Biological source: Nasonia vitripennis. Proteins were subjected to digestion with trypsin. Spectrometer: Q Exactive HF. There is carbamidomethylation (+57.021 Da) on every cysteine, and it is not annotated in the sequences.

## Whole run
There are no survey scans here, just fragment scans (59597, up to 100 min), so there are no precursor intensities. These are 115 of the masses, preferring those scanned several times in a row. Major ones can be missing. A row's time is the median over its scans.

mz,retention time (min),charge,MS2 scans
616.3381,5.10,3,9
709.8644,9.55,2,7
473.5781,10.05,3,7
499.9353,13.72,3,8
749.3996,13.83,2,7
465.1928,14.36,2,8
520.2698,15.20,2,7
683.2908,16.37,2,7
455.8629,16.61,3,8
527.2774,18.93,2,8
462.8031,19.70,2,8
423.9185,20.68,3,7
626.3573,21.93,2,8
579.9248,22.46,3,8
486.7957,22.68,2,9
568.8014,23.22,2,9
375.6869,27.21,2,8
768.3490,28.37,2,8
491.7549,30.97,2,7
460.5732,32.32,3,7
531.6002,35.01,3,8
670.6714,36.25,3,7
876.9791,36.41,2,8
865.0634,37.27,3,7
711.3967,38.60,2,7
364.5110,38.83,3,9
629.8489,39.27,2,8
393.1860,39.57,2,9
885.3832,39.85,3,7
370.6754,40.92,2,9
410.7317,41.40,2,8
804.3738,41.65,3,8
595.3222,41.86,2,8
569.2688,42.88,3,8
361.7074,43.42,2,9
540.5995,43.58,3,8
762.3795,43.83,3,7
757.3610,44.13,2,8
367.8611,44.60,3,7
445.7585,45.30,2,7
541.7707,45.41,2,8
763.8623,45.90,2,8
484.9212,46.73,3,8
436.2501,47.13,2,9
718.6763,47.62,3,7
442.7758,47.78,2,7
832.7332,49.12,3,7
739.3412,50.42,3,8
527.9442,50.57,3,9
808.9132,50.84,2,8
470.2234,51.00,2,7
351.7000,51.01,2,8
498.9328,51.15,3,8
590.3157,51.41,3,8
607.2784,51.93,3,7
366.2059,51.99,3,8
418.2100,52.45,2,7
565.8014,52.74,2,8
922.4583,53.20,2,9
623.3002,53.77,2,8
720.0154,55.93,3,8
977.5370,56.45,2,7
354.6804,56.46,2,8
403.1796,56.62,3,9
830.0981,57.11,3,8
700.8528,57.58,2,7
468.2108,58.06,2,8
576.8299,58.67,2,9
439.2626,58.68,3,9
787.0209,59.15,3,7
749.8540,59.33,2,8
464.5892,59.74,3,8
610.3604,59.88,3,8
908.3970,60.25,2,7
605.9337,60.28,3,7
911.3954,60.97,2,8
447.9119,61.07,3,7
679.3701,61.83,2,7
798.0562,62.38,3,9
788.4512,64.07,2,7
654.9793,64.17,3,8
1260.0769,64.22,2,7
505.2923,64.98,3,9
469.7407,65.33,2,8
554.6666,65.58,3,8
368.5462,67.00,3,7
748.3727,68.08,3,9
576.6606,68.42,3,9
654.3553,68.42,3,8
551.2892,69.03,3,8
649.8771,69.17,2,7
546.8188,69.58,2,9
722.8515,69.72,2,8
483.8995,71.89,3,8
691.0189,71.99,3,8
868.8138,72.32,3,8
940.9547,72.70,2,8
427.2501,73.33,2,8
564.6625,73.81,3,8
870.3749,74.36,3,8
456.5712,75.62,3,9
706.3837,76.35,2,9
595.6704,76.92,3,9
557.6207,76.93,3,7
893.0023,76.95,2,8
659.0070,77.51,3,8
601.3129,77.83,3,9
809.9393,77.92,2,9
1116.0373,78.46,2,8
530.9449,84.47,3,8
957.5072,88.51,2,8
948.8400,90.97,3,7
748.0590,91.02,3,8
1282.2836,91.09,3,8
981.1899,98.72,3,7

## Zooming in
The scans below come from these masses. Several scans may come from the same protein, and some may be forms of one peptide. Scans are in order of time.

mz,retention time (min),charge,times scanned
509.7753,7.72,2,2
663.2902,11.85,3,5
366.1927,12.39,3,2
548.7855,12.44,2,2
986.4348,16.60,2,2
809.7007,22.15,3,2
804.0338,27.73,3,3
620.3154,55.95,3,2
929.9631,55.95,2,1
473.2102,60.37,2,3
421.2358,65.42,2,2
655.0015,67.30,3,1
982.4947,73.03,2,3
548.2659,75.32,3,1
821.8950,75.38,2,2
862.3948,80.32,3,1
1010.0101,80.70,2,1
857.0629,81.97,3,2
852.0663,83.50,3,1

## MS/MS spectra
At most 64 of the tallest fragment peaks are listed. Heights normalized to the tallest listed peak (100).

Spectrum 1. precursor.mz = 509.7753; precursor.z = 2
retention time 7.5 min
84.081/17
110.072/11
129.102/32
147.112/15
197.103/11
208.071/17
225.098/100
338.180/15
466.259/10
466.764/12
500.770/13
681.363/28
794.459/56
Peak assignments: 147.112 = y1 +K, 681.363 = y5, 794.459 = y6 +L, 466.259 = y7++ +H, 225.098 = b2 +SH, 338.180 = b3 +L, 129.102 = y1-H2O, 197.103 = a2, 500.770 = p-H2O++, 84.081 = immonium K-NH3, 110.072 = immonium H
What it could be:
1. SHLNRYTK (very likely)

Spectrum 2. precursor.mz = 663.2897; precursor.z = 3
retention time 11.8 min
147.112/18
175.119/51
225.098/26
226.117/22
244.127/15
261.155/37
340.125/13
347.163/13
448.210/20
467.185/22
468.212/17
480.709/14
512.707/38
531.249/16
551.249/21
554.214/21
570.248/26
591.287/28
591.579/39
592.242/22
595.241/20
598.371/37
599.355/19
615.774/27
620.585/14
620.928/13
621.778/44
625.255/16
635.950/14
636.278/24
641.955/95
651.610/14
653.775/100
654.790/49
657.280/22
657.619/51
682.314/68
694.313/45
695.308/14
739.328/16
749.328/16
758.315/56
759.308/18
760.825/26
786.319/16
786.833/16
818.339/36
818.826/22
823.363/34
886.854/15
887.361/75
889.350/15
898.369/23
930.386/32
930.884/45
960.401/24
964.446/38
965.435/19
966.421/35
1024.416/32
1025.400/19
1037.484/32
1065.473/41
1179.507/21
Peak assignments: 175.119 = y1 +R, 347.163 = y3 +GD, 448.210 = y4 +T, 595.241 = y5 +M(ox), 758.315 = y6 +Y, 887.361 = y7 +E, 1024.416 = y8 +H, 512.707 = y8++, 625.255 = y10++ +PQ, 653.775 = y11++ +G, 760.825 = y13++ +VD, 818.339 = y14++ +D, 886.854 = y15++ +H, 591.579 = y15+++, 930.386 = y16++ +S, 620.585 = y16+++, 468.212 = b4, 682.314 = b6 +VD, 739.328 = b7 +G, 964.446 = b9 +PQ, 551.249 = b10++ +H, 615.774 = b11++ +E, 531.249 = y5-CH4SO, 694.313 = y6-CH4SO, 480.709 = y8-CH4SO++, 621.778 = y11-CH4SO++, 898.369 = b16-H2O++, 641.955 = p-CH4SO+++, 657.280 = p-H2O+++, 657.619 = p-NH3+++, 225.098 = internal SH, 226.117 = internal PQ, 340.125 = internal SHD, 467.185 = internal HDVD, 930.884 = y16++ 13C
What it could be:
1. KSHDVDGPQHEYM(ox)TGDR (near certain)

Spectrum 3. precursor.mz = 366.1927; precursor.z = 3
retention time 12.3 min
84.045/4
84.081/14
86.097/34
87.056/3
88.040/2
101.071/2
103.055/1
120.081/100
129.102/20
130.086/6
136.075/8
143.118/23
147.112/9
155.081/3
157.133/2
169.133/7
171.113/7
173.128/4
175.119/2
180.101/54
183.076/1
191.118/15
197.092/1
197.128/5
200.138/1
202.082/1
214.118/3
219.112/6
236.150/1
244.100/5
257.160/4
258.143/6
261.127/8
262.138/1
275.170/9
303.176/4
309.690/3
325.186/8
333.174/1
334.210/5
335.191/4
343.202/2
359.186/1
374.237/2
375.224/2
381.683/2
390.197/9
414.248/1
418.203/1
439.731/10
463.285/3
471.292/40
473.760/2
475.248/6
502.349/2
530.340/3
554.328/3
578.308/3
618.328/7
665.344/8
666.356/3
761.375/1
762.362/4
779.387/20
Peak assignments: 147.112 = y1 +K, 335.191 = y3 +ST, 463.285 = y4 +K, 578.308 = y5 +D, 665.344 = y6 +S, 333.174 = y6++, 779.387 = y7 +N, 390.197 = y7++, 439.731 = y8++ +V, 475.248 = y9++ +A, 219.112 = b2 +FA, 129.102 = y1-H2O, 130.086 = y1-NH3, 761.375 = y7-H2O, 762.362 = y7-NH3, 381.683 = y7-NH3++, 191.118 = a2, 84.081 = immonium K-NH3, 87.056 = immonium N, 88.040 = immonium D, 120.081 = immonium F
What it could be:
1. FAVNSDKSTK (near certain)

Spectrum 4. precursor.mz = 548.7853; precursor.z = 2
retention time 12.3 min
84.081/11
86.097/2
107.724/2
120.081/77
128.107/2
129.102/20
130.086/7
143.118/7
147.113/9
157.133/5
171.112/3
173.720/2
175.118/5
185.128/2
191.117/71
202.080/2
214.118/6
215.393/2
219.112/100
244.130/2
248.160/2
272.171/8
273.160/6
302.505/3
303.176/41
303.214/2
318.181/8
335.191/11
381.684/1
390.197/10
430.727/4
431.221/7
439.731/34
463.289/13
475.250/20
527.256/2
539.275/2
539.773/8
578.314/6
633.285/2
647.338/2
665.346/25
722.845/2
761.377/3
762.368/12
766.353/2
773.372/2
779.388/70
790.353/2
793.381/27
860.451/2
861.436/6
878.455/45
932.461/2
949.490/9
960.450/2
Same neutral mass as scan 3, at another charge and at about the same time. The peaks in common include scan 3's y3, y4, y5, y6, y7, y7++, y8++ and y9++.
Peak assignments: 147.113 = y1 +K, 248.160 = y2 +T, 335.191 = y3 +S, 463.289 = y4 +K, 578.314 = y5 +D, 665.346 = y6 +S, 779.388 = y7 +N, 390.197 = y7++, 878.455 = y8 +V, 439.731 = y8++, 949.490 = y9 +A, 475.250 = y9++, 219.112 = b2 +FA, 318.181 = b3 +V, 129.102 = y1-H2O, 130.086 = y1-NH3, 647.338 = y6-H2O, 761.377 = y7-H2O, 381.684 = y7-NH3++, 860.451 = y8-H2O, 861.436 = y8-NH3, 430.727 = y8-H2O++, 431.221 = y8-NH3++, 191.117 = a2, 539.773 = p-H2O++, 143.118 = internal AV-CO, 171.112 = internal AV, 202.080 = internal NS, 214.118 = internal VN, 244.130 = internal DK, 84.081 = immonium K-NH3, 120.081 = immonium F
What it could be:
1. FAVNSDKSTK (near certain)

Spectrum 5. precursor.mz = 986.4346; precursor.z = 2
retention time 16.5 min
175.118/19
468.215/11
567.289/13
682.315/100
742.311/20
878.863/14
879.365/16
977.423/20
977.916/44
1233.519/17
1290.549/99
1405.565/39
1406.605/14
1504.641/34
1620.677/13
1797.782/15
Compared with scan 2, the neutral mass is about 15.99 Da lighter. The peaks in common include that scan's b4, b6 and y1. Moved by the same mass, divided by the ion's charge: that scan's y6 to 742.311, y15++ to 878.863.
Peak assignments: 175.118 = y1 +R, 742.311 = y6, 1233.519 = y10, 1290.549 = y11 +G, 1405.565 = y12 +D, 1504.641 = y13 +V, 878.863 = y15++ +HD, 468.215 = b4, 567.289 = b5 +V, 682.315 = b6 +D, 977.423 = p-H2O++, 977.916 = p-NH3++, 879.365 = y15++ 13C
What it could be:
1. KSHDVDGPQHEYMTGDR (very likely)

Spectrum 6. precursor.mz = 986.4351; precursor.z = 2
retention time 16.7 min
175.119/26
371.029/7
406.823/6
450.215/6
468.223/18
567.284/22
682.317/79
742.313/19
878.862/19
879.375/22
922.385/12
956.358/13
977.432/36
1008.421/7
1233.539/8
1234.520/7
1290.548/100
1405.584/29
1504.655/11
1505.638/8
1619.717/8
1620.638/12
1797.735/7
The same precursor as scan 5 and at about the same time. Recurring here: that scan's b6, y1, y6, y10, y11, y12, y13 and y15++.
Peak assignments: 175.119 = y1 +R, 742.313 = y6, 1008.421 = y8 +HE, 1233.539 = y10 +PQ, 1290.548 = y11 +G, 1405.584 = y12 +D, 1504.655 = y13 +V, 878.862 = y15++ +HD, 922.385 = y16++ +S, 468.223 = b4, 567.284 = b5 +V, 682.317 = b6 +D, 1797.735 = b16, 450.215 = b4-H2O, 977.432 = p-H2O++
What it could be:
1. KSHDVDGPQHEYMTGDR (near certain)

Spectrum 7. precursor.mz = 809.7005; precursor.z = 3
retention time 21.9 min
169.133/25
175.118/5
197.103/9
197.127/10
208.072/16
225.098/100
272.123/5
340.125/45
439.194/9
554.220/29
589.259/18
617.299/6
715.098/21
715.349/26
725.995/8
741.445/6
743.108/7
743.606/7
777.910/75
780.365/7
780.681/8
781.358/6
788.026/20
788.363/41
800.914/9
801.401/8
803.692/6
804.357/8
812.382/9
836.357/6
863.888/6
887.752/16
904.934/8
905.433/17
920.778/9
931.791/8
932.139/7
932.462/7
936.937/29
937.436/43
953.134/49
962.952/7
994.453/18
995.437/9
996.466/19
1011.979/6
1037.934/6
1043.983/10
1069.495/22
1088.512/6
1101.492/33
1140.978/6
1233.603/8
Peak assignments: 741.445 = y5, 936.937 = y15++, 994.453 = y16++ +D, 1043.983 = y17++ +V, 1101.492 = y18++ +D, 225.098 = b2 +SH, 340.125 = b3 +D, 439.194 = b4 +V, 554.220 = b5 +D, 836.357 = b8 +GPQ, 904.934 = y15-CH4SO++, 1069.495 = y18-CH4SO++, 197.103 = a2, 803.692 = p-NH3+++, 272.123 = internal VDG, 905.433 = y15-CH4SO++ 13C, 937.436 = y15++ 13C
What it could be:
1. SHDVDGPQHEYM(ox)TGDRFYKK isolated at M+1 (very likely)

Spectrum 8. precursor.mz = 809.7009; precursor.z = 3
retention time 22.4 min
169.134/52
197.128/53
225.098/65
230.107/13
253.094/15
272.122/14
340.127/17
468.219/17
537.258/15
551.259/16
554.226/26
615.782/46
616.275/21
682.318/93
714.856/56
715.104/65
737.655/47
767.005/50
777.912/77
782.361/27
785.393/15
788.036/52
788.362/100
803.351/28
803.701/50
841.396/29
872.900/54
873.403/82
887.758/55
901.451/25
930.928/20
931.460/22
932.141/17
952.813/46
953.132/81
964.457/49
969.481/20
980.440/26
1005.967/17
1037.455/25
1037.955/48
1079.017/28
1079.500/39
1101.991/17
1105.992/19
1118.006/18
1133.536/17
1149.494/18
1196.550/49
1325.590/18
Peak assignments: 785.393 = y6, 1196.550 = y9 +YM(ox)T, 1325.590 = y10 +E, 872.900 = y14++, 1037.455 = y17++ +DVD, 1105.992 = y18++ +H, 737.655 = y18+++, 1149.494 = y19++ +S, 468.219 = b4, 682.318 = b6 +VD, 964.457 = b9 +GPQ, 551.259 = b10++ +H, 615.782 = b11++ +E, 969.481 = y8-CH4SO, 788.036 = p-CH4SO+++, 803.351 = p-H2O+++, 803.701 = p-NH3+++, 340.127 = internal SHD, 873.403 = y14++ 13C, 1037.955 = y17++ 13C
What it could be:
1. KSHDVDGPQHEYM(ox)TGDRFYK isolated at M+1 (very likely)

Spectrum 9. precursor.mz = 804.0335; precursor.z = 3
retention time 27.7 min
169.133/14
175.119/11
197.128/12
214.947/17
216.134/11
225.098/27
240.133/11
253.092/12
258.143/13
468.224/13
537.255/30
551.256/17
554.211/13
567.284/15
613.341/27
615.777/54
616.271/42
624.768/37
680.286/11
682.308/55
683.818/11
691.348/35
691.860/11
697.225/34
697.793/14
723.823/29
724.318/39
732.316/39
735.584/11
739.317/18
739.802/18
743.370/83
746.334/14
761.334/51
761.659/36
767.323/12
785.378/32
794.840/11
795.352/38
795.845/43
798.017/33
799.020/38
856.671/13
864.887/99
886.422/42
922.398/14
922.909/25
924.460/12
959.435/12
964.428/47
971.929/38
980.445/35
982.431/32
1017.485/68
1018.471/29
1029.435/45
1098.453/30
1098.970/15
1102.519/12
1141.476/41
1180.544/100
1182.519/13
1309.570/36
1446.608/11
Relative to scan 6, this peptide measures about 438.22 Da heavier. Recurring here: that scan's b4, b5 and b6. Shifted by that mass, divided by the ion's charge: scan 6's y1 to 613.341 (y4 here), y6 to 1180.544 (y9 here), y16++ to 1141.476 (y19++ here).
Peak assignments: 613.341 = y4, 785.378 = y6 +GD, 886.422 = y7 +T, 1017.485 = y8 +M, 1180.544 = y9 +Y, 1309.570 = y10 +E, 1446.608 = y11 +H, 723.823 = y11++, 864.887 = y14++ +GPQ, 922.398 = y15++ +D, 971.929 = y16++ +V, 1029.435 = y17++ +D, 732.316 = y18+++ +H, 1141.476 = y19++ +S, 761.334 = y19+++, 216.134 = b2 +KS, 468.224 = b4 +HD, 567.284 = b5 +V, 682.308 = b6 +D, 739.317 = b7 +G, 964.428 = b9 +PQ, 551.256 = b10++ +H, 615.777 = b11++ +E, 798.017 = p-H2O+++, 724.318 = y11++ 13C
What it could be:
1. KSHDVDGPQHEYMTGDRFYK (near certain)

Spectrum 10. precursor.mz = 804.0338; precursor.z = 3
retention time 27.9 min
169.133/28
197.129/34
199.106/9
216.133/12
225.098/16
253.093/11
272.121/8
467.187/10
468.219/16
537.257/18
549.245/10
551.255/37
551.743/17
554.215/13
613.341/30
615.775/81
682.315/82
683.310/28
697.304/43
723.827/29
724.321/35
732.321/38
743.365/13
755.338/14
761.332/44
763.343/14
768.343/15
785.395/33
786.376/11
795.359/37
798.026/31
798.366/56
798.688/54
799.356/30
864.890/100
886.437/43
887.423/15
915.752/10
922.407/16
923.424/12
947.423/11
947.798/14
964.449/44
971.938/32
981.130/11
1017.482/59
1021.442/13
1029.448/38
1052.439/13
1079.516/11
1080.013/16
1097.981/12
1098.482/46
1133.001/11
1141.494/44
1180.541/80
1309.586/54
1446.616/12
Same precursor as scan 9 and at about the same time. Recurring here: that scan's y11++, y14++, y15++, y16++, y17++, y18+++, y19++ and y19+++.
Peak assignments: 613.341 = y4, 785.395 = y6 +GD, 886.437 = y7 +T, 1017.482 = y8 +M, 1180.541 = y9 +Y, 1309.586 = y10 +E, 723.827 = y11++ +H, 864.890 = y14++ +GPQ, 922.407 = y15++ +D, 971.938 = y16++ +V, 1029.448 = y17++ +D, 1097.981 = y18++ +H, 732.321 = y18+++, 1141.494 = y19++ +S, 761.332 = y19+++, 216.133 = b2 +KS, 468.219 = b4 +HD, 682.315 = b6 +VD, 964.449 = b9 +GPQ, 551.255 = b10++ +H, 615.775 = b11++ +E, 697.304 = b12++ +Y, 199.106 = b2-NH3, 947.423 = b9-NH3, 798.026 = p-H2O+++, 798.366 = p-NH3+++, 225.098 = internal SH, 253.093 = internal HD, 272.121 = internal VDG, 467.187 = internal HDVD
What it could be:
1. KSHDVDGPQHEYMTGDRFYK (near certain)

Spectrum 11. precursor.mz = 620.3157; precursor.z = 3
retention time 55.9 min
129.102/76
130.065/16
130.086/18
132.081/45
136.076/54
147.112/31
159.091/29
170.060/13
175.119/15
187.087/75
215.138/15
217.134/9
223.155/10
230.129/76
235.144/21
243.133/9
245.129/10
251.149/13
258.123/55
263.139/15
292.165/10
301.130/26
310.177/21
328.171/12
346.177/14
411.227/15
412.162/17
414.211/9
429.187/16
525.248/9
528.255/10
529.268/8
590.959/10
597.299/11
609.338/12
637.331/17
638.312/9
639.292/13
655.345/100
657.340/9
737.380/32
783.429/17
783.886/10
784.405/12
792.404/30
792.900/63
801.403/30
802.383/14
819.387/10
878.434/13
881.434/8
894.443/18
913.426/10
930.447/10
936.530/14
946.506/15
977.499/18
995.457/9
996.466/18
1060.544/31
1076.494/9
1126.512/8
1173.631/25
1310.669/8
Peak assignments: 147.112 = y1 +K, 310.177 = y2 +Y, 411.227 = y3 +T, 655.345 = y5 +PF, 328.171 = y5++, 783.429 = y6 +K, 946.506 = y7 +Y, 1060.544 = y8 +N, 1173.631 = y9 +L, 1310.669 = y10 +H, 737.380 = y11++ +Y, 801.403 = y12++ +Q, 894.443 = y13++ +W, 258.123 = b2 +AW, 913.426 = b7, 1076.494 = b8 +Y, 129.102 = y1-H2O, 130.086 = y1-NH3, 292.165 = y2-H2O, 637.331 = y5-H2O, 638.312 = y5-NH3, 792.404 = y12-H2O++, 792.900 = y12-NH3++, 230.129 = a2, 217.134 = internal PF-CO, 223.155 = internal HL-CO, 245.129 = internal PF, 251.149 = internal HL, 301.130 = internal YH, 346.177 = internal PFT, 414.211 = internal YHL, 429.187 = internal QYH, 528.255 = internal YHLN, 136.076 = immonium Y, 159.091 = immonium W
What it could be:
1. AWQYHLNYKPFTYK (near certain)

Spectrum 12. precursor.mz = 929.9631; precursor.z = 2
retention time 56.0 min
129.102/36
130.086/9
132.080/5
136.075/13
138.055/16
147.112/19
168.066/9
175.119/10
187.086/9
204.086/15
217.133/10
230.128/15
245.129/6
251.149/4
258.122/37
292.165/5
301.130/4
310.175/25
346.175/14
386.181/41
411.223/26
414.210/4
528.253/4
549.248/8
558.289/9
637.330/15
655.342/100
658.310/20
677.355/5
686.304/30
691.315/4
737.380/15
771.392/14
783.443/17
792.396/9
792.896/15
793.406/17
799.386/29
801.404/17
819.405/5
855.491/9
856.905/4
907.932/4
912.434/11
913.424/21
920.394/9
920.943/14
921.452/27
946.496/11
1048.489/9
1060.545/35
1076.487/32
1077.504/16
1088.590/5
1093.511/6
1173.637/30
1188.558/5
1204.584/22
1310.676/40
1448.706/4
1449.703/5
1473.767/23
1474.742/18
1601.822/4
The same neutral mass as scan 11, in a different charge state and at about the same time. Recurring here: scan 11's y5, y6, y7, y8, y9, y10, y11++ and y12++.
Peak assignments: 147.112 = y1 +K, 310.175 = y2 +Y, 411.223 = y3 +T, 558.289 = y4 +F, 655.342 = y5 +P, 783.443 = y6 +K, 946.496 = y7 +Y, 1060.545 = y8 +N, 1173.637 = y9 +L, 1310.676 = y10 +H, 1473.767 = y11 +Y, 737.380 = y11++, 1601.822 = y12 +Q, 801.404 = y12++, 258.122 = b2 +AW, 386.181 = b3 +Q, 549.248 = b4 +Y, 686.304 = b5 +H, 799.386 = b6 +L, 913.424 = b7 +N, 1076.487 = b8 +Y, 1204.584 = b9 +K, 1448.706 = b11 +PF, 856.905 = b13++ +TY, 129.102 = y1-H2O, 130.086 = y1-NH3, 292.165 = y2-H2O, 637.330 = y5-H2O, 792.396 = y12-H2O++, 792.896 = y12-NH3++, 230.128 = a2, 658.310 = a5, 771.392 = a6, 1048.489 = a8, 921.452 = p-NH3++, 217.133 = internal PF-CO, 245.129 = internal PF, 251.149 = internal HL, 301.130 = internal YH, 346.175 = internal PFT, 414.210 = internal YHL, 528.253 = internal YHLN, 136.075 = immonium Y, 1449.703 = b11 13C
What it could be:
1. AWQYHLNYKPFTYK (very likely)

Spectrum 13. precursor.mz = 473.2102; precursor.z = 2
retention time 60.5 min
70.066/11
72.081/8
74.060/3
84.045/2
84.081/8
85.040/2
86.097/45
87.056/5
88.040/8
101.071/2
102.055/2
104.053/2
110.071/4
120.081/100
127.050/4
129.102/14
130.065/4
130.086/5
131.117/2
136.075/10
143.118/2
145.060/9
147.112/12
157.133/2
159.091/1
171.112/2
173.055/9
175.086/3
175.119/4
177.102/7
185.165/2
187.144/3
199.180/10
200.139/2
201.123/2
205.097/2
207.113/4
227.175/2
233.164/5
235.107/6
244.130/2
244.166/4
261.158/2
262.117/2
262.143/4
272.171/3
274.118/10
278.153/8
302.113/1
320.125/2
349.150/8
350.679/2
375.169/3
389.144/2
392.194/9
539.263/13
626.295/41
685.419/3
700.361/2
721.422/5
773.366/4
Peak assignments: 147.112 = y1 +K, 278.153 = y2 +M, 392.194 = y3 +N, 539.263 = y4 +F, 626.295 = y5 +S, 773.366 = y6 +F, 173.055 = b2 +DG, 320.125 = b3 +F, 129.102 = y1-H2O, 130.086 = y1-NH3, 375.169 = y3-NH3, 302.113 = b3-H2O, 389.144 = b4-H2O, 88.040 = a1, 145.060 = a2, 177.102 = internal GF-CO, 205.097 = internal GF, 207.113 = internal FS-CO, 235.107 = internal FS, 262.117 = internal FN, 349.150 = internal SFN, 84.081 = immonium K-NH3, 87.056 = immonium N, 104.053 = immonium M, 120.081 = immonium F
What it could be:
1. DGFSFNMK (near certain)

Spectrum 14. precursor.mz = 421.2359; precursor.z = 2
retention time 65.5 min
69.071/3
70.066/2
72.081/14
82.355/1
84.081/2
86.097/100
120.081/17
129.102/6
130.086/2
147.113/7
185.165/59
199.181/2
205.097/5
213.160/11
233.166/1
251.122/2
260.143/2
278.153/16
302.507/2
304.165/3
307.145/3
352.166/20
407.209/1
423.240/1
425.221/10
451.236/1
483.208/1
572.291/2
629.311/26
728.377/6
Peak assignments: 147.113 = y1 +K, 278.153 = y2 +M, 425.221 = y3 +F, 572.291 = y4 +F, 629.311 = y5 +G, 728.377 = y6 +V, 213.160 = b2 +IV, 129.102 = y1-H2O, 130.086 = y1-NH3, 260.143 = y2-H2O, 407.209 = y3-H2O, 185.165 = a2, 205.097 = internal GF, 304.165 = internal VGF, 352.166 = internal GFF, 451.236 = internal VGFF, 483.208 = internal GFFM, 72.081 = immonium V, 84.081 = immonium K-NH3, 86.097 = immonium L/I, 120.081 = immonium F
What it could be:
1. IVGFFMK (near certain)

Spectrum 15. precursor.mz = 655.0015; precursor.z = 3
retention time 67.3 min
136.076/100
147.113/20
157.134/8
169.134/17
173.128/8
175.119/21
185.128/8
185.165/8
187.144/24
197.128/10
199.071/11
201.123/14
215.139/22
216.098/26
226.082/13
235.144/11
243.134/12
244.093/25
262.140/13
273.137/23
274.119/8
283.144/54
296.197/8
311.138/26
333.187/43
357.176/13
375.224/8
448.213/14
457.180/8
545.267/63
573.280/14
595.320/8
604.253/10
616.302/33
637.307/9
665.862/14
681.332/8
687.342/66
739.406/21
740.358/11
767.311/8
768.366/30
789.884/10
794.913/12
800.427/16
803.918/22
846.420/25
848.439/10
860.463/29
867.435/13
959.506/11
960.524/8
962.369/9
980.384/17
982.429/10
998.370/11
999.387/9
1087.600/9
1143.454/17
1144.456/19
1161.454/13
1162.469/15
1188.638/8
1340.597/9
Peak assignments: 147.113 = y1 +K, 262.140 = y2 +D, 375.224 = y3 +I, 846.420 = y7, 959.506 = y8 +I, 1087.600 = y9 +K, 665.862 = y12++ +SGV, 739.406 = y13++ +F, 803.918 = y14++ +E, 860.463 = y15++ +L, 244.093 = b2 +NE, 357.176 = b3 +L, 794.913 = y14-H2O++, 226.082 = b2-H2O, 216.098 = a2
What it could be:
1. NELEFSGVKIENVEIDK (very likely)
Probably co-isolated: DFGHFYGSSYIAAPDGTR [z=3] - 175.119 = y1, 333.187 = y3, 448.213 = y4, 457.180 = b4, 545.267 = y5, 604.253 = b5, 616.302 = y6, 687.342 = y7, 767.311 = b6, 800.427 = y8

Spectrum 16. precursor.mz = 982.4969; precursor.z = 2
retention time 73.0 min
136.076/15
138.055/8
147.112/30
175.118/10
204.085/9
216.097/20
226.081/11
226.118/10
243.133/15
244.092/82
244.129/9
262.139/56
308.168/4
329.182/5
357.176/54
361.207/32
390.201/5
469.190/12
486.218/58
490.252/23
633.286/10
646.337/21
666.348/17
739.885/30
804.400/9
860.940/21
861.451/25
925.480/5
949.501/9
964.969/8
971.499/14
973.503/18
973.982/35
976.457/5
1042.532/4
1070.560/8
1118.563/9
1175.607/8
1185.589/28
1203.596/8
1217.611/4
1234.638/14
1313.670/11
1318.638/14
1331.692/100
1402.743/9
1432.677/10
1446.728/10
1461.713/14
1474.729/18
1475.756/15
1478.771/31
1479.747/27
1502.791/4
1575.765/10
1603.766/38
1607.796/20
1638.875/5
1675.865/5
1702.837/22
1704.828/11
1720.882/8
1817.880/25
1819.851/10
Peak assignments: 147.112 = y1 +K, 262.139 = y2 +D, 1331.692 = y12, 666.348 = y12++, 1478.771 = y13 +F, 739.885 = y13++, 1607.796 = y14 +E, 804.400 = y14++, 1720.882 = y15 +L, 860.940 = y15++, 925.480 = y16++ +E, 244.092 = b2 +NE, 357.176 = b3 +L, 486.218 = b4 +E, 633.286 = b5 +F, 1702.837 = b15, 1817.880 = b16 +D, 244.129 = y2-H2O, 1070.560 = y9-H2O, 1313.670 = y12-H2O, 226.081 = b2-H2O, 469.190 = b4-NH3, 216.097 = a2, 329.182 = a3, 973.503 = p-H2O++, 973.982 = p-NH3++, 243.133 = internal EL, 390.201 = internal LEF
What it could be:
1. NELEFSGVKIEN(deam)VEIDK (toss-up)

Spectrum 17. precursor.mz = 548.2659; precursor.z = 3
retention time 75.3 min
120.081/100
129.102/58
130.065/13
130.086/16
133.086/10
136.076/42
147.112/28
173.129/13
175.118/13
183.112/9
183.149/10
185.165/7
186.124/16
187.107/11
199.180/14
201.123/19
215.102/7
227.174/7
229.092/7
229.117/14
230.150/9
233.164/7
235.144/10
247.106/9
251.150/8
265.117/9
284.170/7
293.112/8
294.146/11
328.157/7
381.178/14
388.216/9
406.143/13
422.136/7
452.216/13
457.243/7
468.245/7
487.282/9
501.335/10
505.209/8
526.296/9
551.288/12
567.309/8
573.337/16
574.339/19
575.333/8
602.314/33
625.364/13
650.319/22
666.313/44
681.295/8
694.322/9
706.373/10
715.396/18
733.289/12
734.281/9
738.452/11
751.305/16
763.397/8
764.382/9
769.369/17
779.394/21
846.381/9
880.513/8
Peak assignments: 147.112 = y1 +K, 294.146 = y2 +M(ox), 381.178 = y3 +S, 452.216 = y4 +A, 551.288 = y5 +V, 666.313 = y6 +D, 779.394 = y7 +I, 293.112 = b2 +EY, 751.305 = b6, 129.102 = y1-H2O, 130.086 = y1-NH3, 230.150 = y2-CH4SO, 388.216 = y4-CH4SO, 487.282 = y5-CH4SO, 602.314 = y6-CH4SO, 715.396 = y7-CH4SO, 406.143 = b3-H2O, 505.209 = b4-H2O, 733.289 = b6-H2O, 734.281 = b6-NH3, 846.381 = b7-H2O, 265.117 = a2, 136.076 = immonium Y
What it could be:
1. EYMVNNLIDVASM(ox)K (near certain)

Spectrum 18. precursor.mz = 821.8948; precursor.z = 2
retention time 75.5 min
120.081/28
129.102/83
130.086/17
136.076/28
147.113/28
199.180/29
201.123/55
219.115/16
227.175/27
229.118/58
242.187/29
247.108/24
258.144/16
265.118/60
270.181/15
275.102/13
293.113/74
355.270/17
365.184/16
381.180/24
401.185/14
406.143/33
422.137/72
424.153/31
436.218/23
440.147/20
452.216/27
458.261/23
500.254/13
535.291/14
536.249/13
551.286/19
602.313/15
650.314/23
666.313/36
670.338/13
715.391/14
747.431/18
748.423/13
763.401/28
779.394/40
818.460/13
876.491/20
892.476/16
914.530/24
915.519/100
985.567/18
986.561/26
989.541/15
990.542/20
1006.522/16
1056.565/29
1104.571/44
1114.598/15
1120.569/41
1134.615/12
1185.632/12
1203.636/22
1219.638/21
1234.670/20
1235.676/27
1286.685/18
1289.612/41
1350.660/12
Same neutral mass as scan 17, at another charge and at about the same time. The peaks in common include scan 17's b2, y1, y3, y4, y5, y6 and y7.
Peak assignments: 147.113 = y1 +K, 381.180 = y3 +SM(ox), 452.216 = y4 +A, 551.286 = y5 +V, 666.313 = y6 +D, 779.394 = y7 +I, 892.476 = y8 +L, 1006.522 = y9 +N, 1120.569 = y10 +N, 1219.638 = y11 +V, 1350.660 = y12 +M, 293.113 = b2 +EY, 424.153 = b3 +M, 129.102 = y1-H2O, 130.086 = y1-NH3, 602.313 = y6-CH4SO, 1056.565 = y10-CH4SO, 275.102 = b2-H2O, 406.143 = b3-H2O, 265.118 = a2, 258.144 = internal VAS, 136.076 = immonium Y
What it could be:
1. EYMVNNLIDVASM(ox)K (near certain)

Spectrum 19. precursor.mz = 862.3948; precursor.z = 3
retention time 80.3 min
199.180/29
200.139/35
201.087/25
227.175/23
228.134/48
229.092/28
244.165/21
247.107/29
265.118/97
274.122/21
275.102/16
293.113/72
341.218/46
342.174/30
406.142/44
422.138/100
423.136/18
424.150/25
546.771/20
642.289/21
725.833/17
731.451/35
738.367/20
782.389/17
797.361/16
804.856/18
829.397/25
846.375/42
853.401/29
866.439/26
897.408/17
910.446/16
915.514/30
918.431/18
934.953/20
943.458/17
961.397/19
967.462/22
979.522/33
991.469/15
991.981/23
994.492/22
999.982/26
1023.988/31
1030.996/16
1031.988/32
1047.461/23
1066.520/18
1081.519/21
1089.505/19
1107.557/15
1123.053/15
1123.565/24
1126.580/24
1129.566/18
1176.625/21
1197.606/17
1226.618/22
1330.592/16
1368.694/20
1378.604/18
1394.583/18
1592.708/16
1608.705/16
Compared with scan 17, this peptide measures about 942.39 Da heavier. Shared peaks include scan 17's b2. Shifted by that mass: scan 17's y1 to 1089.505 (y9 here), y4 to 1394.583 (y12 here), y6 to 1608.705 (y14 here).
Peak assignments: 642.289 = y5, 846.375 = y7 +GF, 961.397 = y8 +D, 1089.505 = y9 +K, 1394.583 = y12 +ASM(ox), 1608.705 = y14 +DV, 804.856 = y14++, 1031.988 = y18++, 1081.519 = y19++ +V, 293.113 = b2 +EY, 424.150 = b3 +M, 782.389 = y7-CH4SO, 897.408 = y8-CH4SO, 999.982 = y18-CH4SO++, 275.102 = b2-H2O, 406.142 = b3-H2O, 265.118 = a2, 341.218 = internal NLI, 342.174 = internal NNL
What it could be:
1. EYMVNNLIDVASM(ox)KDGFSFNM(ox)K (very likely)
2. EYM(ox)VNNLIDVASMKDGFSFNM(ox)K (long shot)
The site of the modification is ambiguous.

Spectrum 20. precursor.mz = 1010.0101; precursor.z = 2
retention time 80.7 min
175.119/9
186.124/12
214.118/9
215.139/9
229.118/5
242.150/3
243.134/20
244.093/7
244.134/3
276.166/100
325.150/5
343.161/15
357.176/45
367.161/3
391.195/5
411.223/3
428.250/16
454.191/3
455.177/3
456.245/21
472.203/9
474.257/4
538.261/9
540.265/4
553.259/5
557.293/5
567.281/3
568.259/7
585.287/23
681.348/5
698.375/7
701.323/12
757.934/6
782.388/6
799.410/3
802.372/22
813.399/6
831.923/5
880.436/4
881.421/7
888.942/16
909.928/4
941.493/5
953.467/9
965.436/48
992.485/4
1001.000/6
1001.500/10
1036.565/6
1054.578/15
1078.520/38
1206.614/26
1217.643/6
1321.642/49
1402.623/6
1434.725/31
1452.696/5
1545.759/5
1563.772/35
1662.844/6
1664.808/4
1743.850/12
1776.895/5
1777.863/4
Peak assignments: 175.119 = y1 +R, 276.166 = y2 +T, 391.195 = y3 +D, 538.261 = y4 +F, 701.323 = y5 +Y, 802.372 = y6 +T, 965.436 = y7 +Y, 1078.520 = y8 +L, 1206.614 = y9 +K, 1321.642 = y10 +D, 1434.725 = y11 +I, 1563.772 = y12 +E, 782.388 = y12++, 1662.844 = y13 +V, 831.923 = y13++, 1776.895 = y14 +N, 888.942 = y14++, 953.467 = y15++ +E, 243.134 = b2 +IE, 357.176 = b3 +N, 456.245 = b4 +V, 585.287 = b5 +E, 698.375 = b6 +I, 813.399 = b7 +D, 941.493 = b8 +K, 1054.578 = b9 +L, 1217.643 = b10 +Y, 1743.850 = b14, 1545.759 = y12-H2O, 880.436 = y14-NH3++, 567.281 = b5-H2O, 568.259 = b5-NH3, 681.348 = b6-NH3, 1036.565 = b9-H2O, 215.139 = a2, 428.250 = a4, 557.293 = a5, 1001.000 = p-H2O++, 1001.500 = p-NH3++, 186.124 = internal NV-CO, 214.118 = internal NV, 229.118 = internal VE, 244.093 = internal EN, 325.150 = internal ENV-H2O, 343.161 = internal ENV, 472.203 = internal ENVE
What it could be:
1. IENVEIDKLYTYFDTR (near certain)

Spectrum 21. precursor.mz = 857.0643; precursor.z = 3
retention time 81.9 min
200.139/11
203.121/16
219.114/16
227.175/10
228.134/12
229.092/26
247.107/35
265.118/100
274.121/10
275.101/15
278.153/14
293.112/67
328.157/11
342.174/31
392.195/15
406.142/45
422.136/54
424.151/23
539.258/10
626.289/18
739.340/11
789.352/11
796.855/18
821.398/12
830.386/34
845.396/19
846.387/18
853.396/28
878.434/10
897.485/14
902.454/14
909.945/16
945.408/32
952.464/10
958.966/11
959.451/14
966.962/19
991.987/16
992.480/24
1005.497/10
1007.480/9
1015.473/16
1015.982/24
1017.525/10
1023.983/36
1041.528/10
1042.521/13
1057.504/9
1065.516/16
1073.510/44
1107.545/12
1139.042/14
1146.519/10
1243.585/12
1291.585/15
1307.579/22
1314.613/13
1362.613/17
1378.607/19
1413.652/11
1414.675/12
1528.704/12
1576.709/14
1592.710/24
Compared with scan 19, the neutral mass is about 15.99 Da lighter. Recurring here: scan 19's b2 and b3. Moved by the same mass: that scan's y5 to 626.289, y7 to 830.386, y8 to 945.408, y9 to 1073.510, y12 to 1378.607.
Peak assignments: 278.153 = y2 +MK, 392.195 = y3 +N, 539.258 = y4 +F, 626.289 = y5 +S, 830.386 = y7 +GF, 945.408 = y8 +D, 1073.510 = y9 +K, 1307.579 = y11 +SM(ox), 1378.607 = y12 +A, 739.340 = y13++ +V, 1592.710 = y14 +D, 796.855 = y14++, 853.396 = y15++ +I, 909.945 = y16++ +L, 966.962 = y17++ +N, 1023.983 = y18++ +N, 1139.042 = y20++ +MV, 293.112 = b2 +EY, 424.151 = b3 +M, 1146.519 = b20++, 1314.613 = y12-CH4SO, 1528.704 = y14-CH4SO, 821.398 = y15-CH4SO++, 991.987 = y18-CH4SO++, 1015.473 = y18-NH3++, 275.101 = b2-H2O, 406.142 = b3-H2O, 846.387 = b7-H2O, 959.451 = b8-H2O, 265.118 = a2, 200.139 = internal NL-CO, 227.175 = internal LI, 228.134 = internal NL, 229.092 = internal NN, 342.174 = internal NNL, 1015.982 = y18-NH3++ 13C
What it could be:
1. EYMVNNLIDVASM(ox)KDGFSFNMK (near certain)

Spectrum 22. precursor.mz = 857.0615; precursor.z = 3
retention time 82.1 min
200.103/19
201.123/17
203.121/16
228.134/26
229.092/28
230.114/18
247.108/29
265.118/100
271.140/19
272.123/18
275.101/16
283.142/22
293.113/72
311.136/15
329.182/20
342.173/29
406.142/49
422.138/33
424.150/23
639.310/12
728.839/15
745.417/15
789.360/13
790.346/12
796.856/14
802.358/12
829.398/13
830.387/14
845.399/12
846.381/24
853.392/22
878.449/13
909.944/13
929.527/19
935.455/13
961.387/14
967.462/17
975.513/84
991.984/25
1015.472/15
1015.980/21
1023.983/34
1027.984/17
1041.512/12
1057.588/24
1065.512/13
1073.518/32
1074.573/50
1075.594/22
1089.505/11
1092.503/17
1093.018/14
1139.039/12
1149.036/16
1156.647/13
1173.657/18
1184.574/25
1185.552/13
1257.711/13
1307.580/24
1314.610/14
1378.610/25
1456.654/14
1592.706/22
The same precursor as scan 21 and at about the same time. A modification may sit on another residue here, which would move the fragments between the two sites. Recurring here: scan 21's y11, y12, y14, y14++, y15++, y16++, y18++ and y20++.
Peak assignments: 789.360 = y6, 846.381 = y7 +G, 1089.505 = y9 +KD, 1307.580 = y11 +SM, 1378.610 = y12 +A, 1592.706 = y14 +DV, 796.856 = y14++, 853.392 = y15++ +I, 909.944 = y16++ +L, 1023.983 = y18++ +NN, 1073.518 = y19++ +V, 1139.039 = y20++ +M, 293.113 = b2 +EY, 424.150 = b3 +M, 1092.503 = b9, 1314.610 = y12-CH4SO, 991.984 = y18-CH4SO++, 1015.472 = y18-NH3++, 1041.512 = y19-CH4SO++, 275.101 = b2-H2O, 406.142 = b3-H2O, 265.118 = a2, 1015.980 = y18-NH3++ 13C
What it could be:
1. EYMVNNLIDVASMKDGFSFNM(ox)K (near certain)

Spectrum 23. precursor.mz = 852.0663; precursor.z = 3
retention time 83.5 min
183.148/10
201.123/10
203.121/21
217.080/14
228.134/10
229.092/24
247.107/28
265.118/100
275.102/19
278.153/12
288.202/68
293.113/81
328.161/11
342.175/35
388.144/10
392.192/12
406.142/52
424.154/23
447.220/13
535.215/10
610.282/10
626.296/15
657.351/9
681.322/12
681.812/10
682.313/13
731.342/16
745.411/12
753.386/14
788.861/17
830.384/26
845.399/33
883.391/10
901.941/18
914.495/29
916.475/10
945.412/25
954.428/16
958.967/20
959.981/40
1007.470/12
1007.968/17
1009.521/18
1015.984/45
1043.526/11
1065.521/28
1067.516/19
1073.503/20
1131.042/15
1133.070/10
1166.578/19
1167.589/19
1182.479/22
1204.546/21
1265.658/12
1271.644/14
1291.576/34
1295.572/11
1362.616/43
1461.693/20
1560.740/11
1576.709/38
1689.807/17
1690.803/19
Peak assignments: 278.153 = y2 +MK, 392.192 = y3 +N, 626.296 = y5 +SF, 830.384 = y7 +GF, 945.412 = y8 +D, 1073.503 = y9 +K, 1204.546 = y10 +M, 1291.576 = y11 +S, 1362.616 = y12 +A, 681.812 = y12++, 1461.693 = y13 +V, 731.342 = y13++, 1576.709 = y14 +D, 788.861 = y14++, 1689.807 = y15 +I, 845.399 = y15++, 901.941 = y16++ +L, 958.967 = y17++ +N, 1015.984 = y18++ +N, 1065.521 = y19++ +V, 1131.042 = y20++ +M, 293.113 = b2 +EY, 424.154 = b3 +M, 1007.968 = b18++, 1007.470 = y18-NH3++, 275.102 = b2-H2O, 406.142 = b3-H2O, 265.118 = a2, 228.134 = internal NL, 229.092 = internal NN, 328.161 = internal VNN, 342.175 = internal NNL, 682.313 = y12++ 13C, 1690.803 = y15 13C
What it could be:
1. EYMVNNLIDVASMKDGFSFNMK isolated at M+1 (near certain)

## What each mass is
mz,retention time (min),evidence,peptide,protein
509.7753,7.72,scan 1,SHLNRYTK,Uncharacterized protein (A0A7M7TCF4)
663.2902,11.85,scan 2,KSHDVDGPQHEYM(ox)TGDR,Uncharacterized protein (A0A7M7TCF4)
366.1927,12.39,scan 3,FAVNSDKSTK,Uncharacterized protein (A0A7M7TCF4)
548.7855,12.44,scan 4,FAVNSDKSTK,Uncharacterized protein (A0A7M7TCF4)
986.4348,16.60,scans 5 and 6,KSHDVDGPQHEYMTGDR,Uncharacterized protein (A0A7M7TCF4)
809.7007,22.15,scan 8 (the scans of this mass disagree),KSHDVDGPQHEYM(ox)TGDRFYK isolated at M+1,Uncharacterized protein (A0A7M7TCF4)
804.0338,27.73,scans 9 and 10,KSHDVDGPQHEYMTGDRFYK,Uncharacterized protein (A0A7M7TCF4)
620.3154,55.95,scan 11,AWQYHLNYKPFTYK,Uncharacterized protein (A0A7M7TCF4)
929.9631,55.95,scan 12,AWQYHLNYKPFTYK,Uncharacterized protein (A0A7M7TCF4)
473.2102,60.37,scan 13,DGFSFNMK,Uncharacterized protein (A0A7M7TCF4)
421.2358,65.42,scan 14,IVGFFMK,Uncharacterized protein (A0A7M7TCF4)
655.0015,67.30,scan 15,NELEFSGVKIENVEIDK,Uncharacterized protein (A0A7M7TCF4)
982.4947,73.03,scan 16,NELEFSGVKIEN(deam)VEIDK (only a guess),"Uncharacterized protein (A0A7M7TCF4), if the peptide is right"
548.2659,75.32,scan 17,EYMVNNLIDVASM(ox)K,Uncharacterized protein (A0A7M7TCF4)
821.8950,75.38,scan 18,EYMVNNLIDVASM(ox)K,Uncharacterized protein (A0A7M7TCF4)
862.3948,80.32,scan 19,EYMVNNLIDVASM(ox)KDGFSFNM(ox)K (site uncertain),Uncharacterized protein (A0A7M7TCF4)
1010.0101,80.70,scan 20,IENVEIDKLYTYFDTR,Uncharacterized protein (A0A7M7TCF4)
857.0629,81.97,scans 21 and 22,EYMVNNLIDVASM(ox)KDGFSFNMK,Uncharacterized protein (A0A7M7TCF4)
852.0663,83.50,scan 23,EYMVNNLIDVASMKDGFSFNMK isolated at M+1,Uncharacterized protein (A0A7M7TCF4)

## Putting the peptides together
- Scans 1, 2, 3, 4, 5, 6, 7, 8, 9, 10, 11, 12, 13, 14, 15, 17, 18, 19, 20, 21, 22 and 23: 12 peptides of Uncharacterized protein (A0A7M7TCF4). These scans cover residues 445-451, 454-532 and 579-599 of its 782 residues. Scan 16 may belong here too.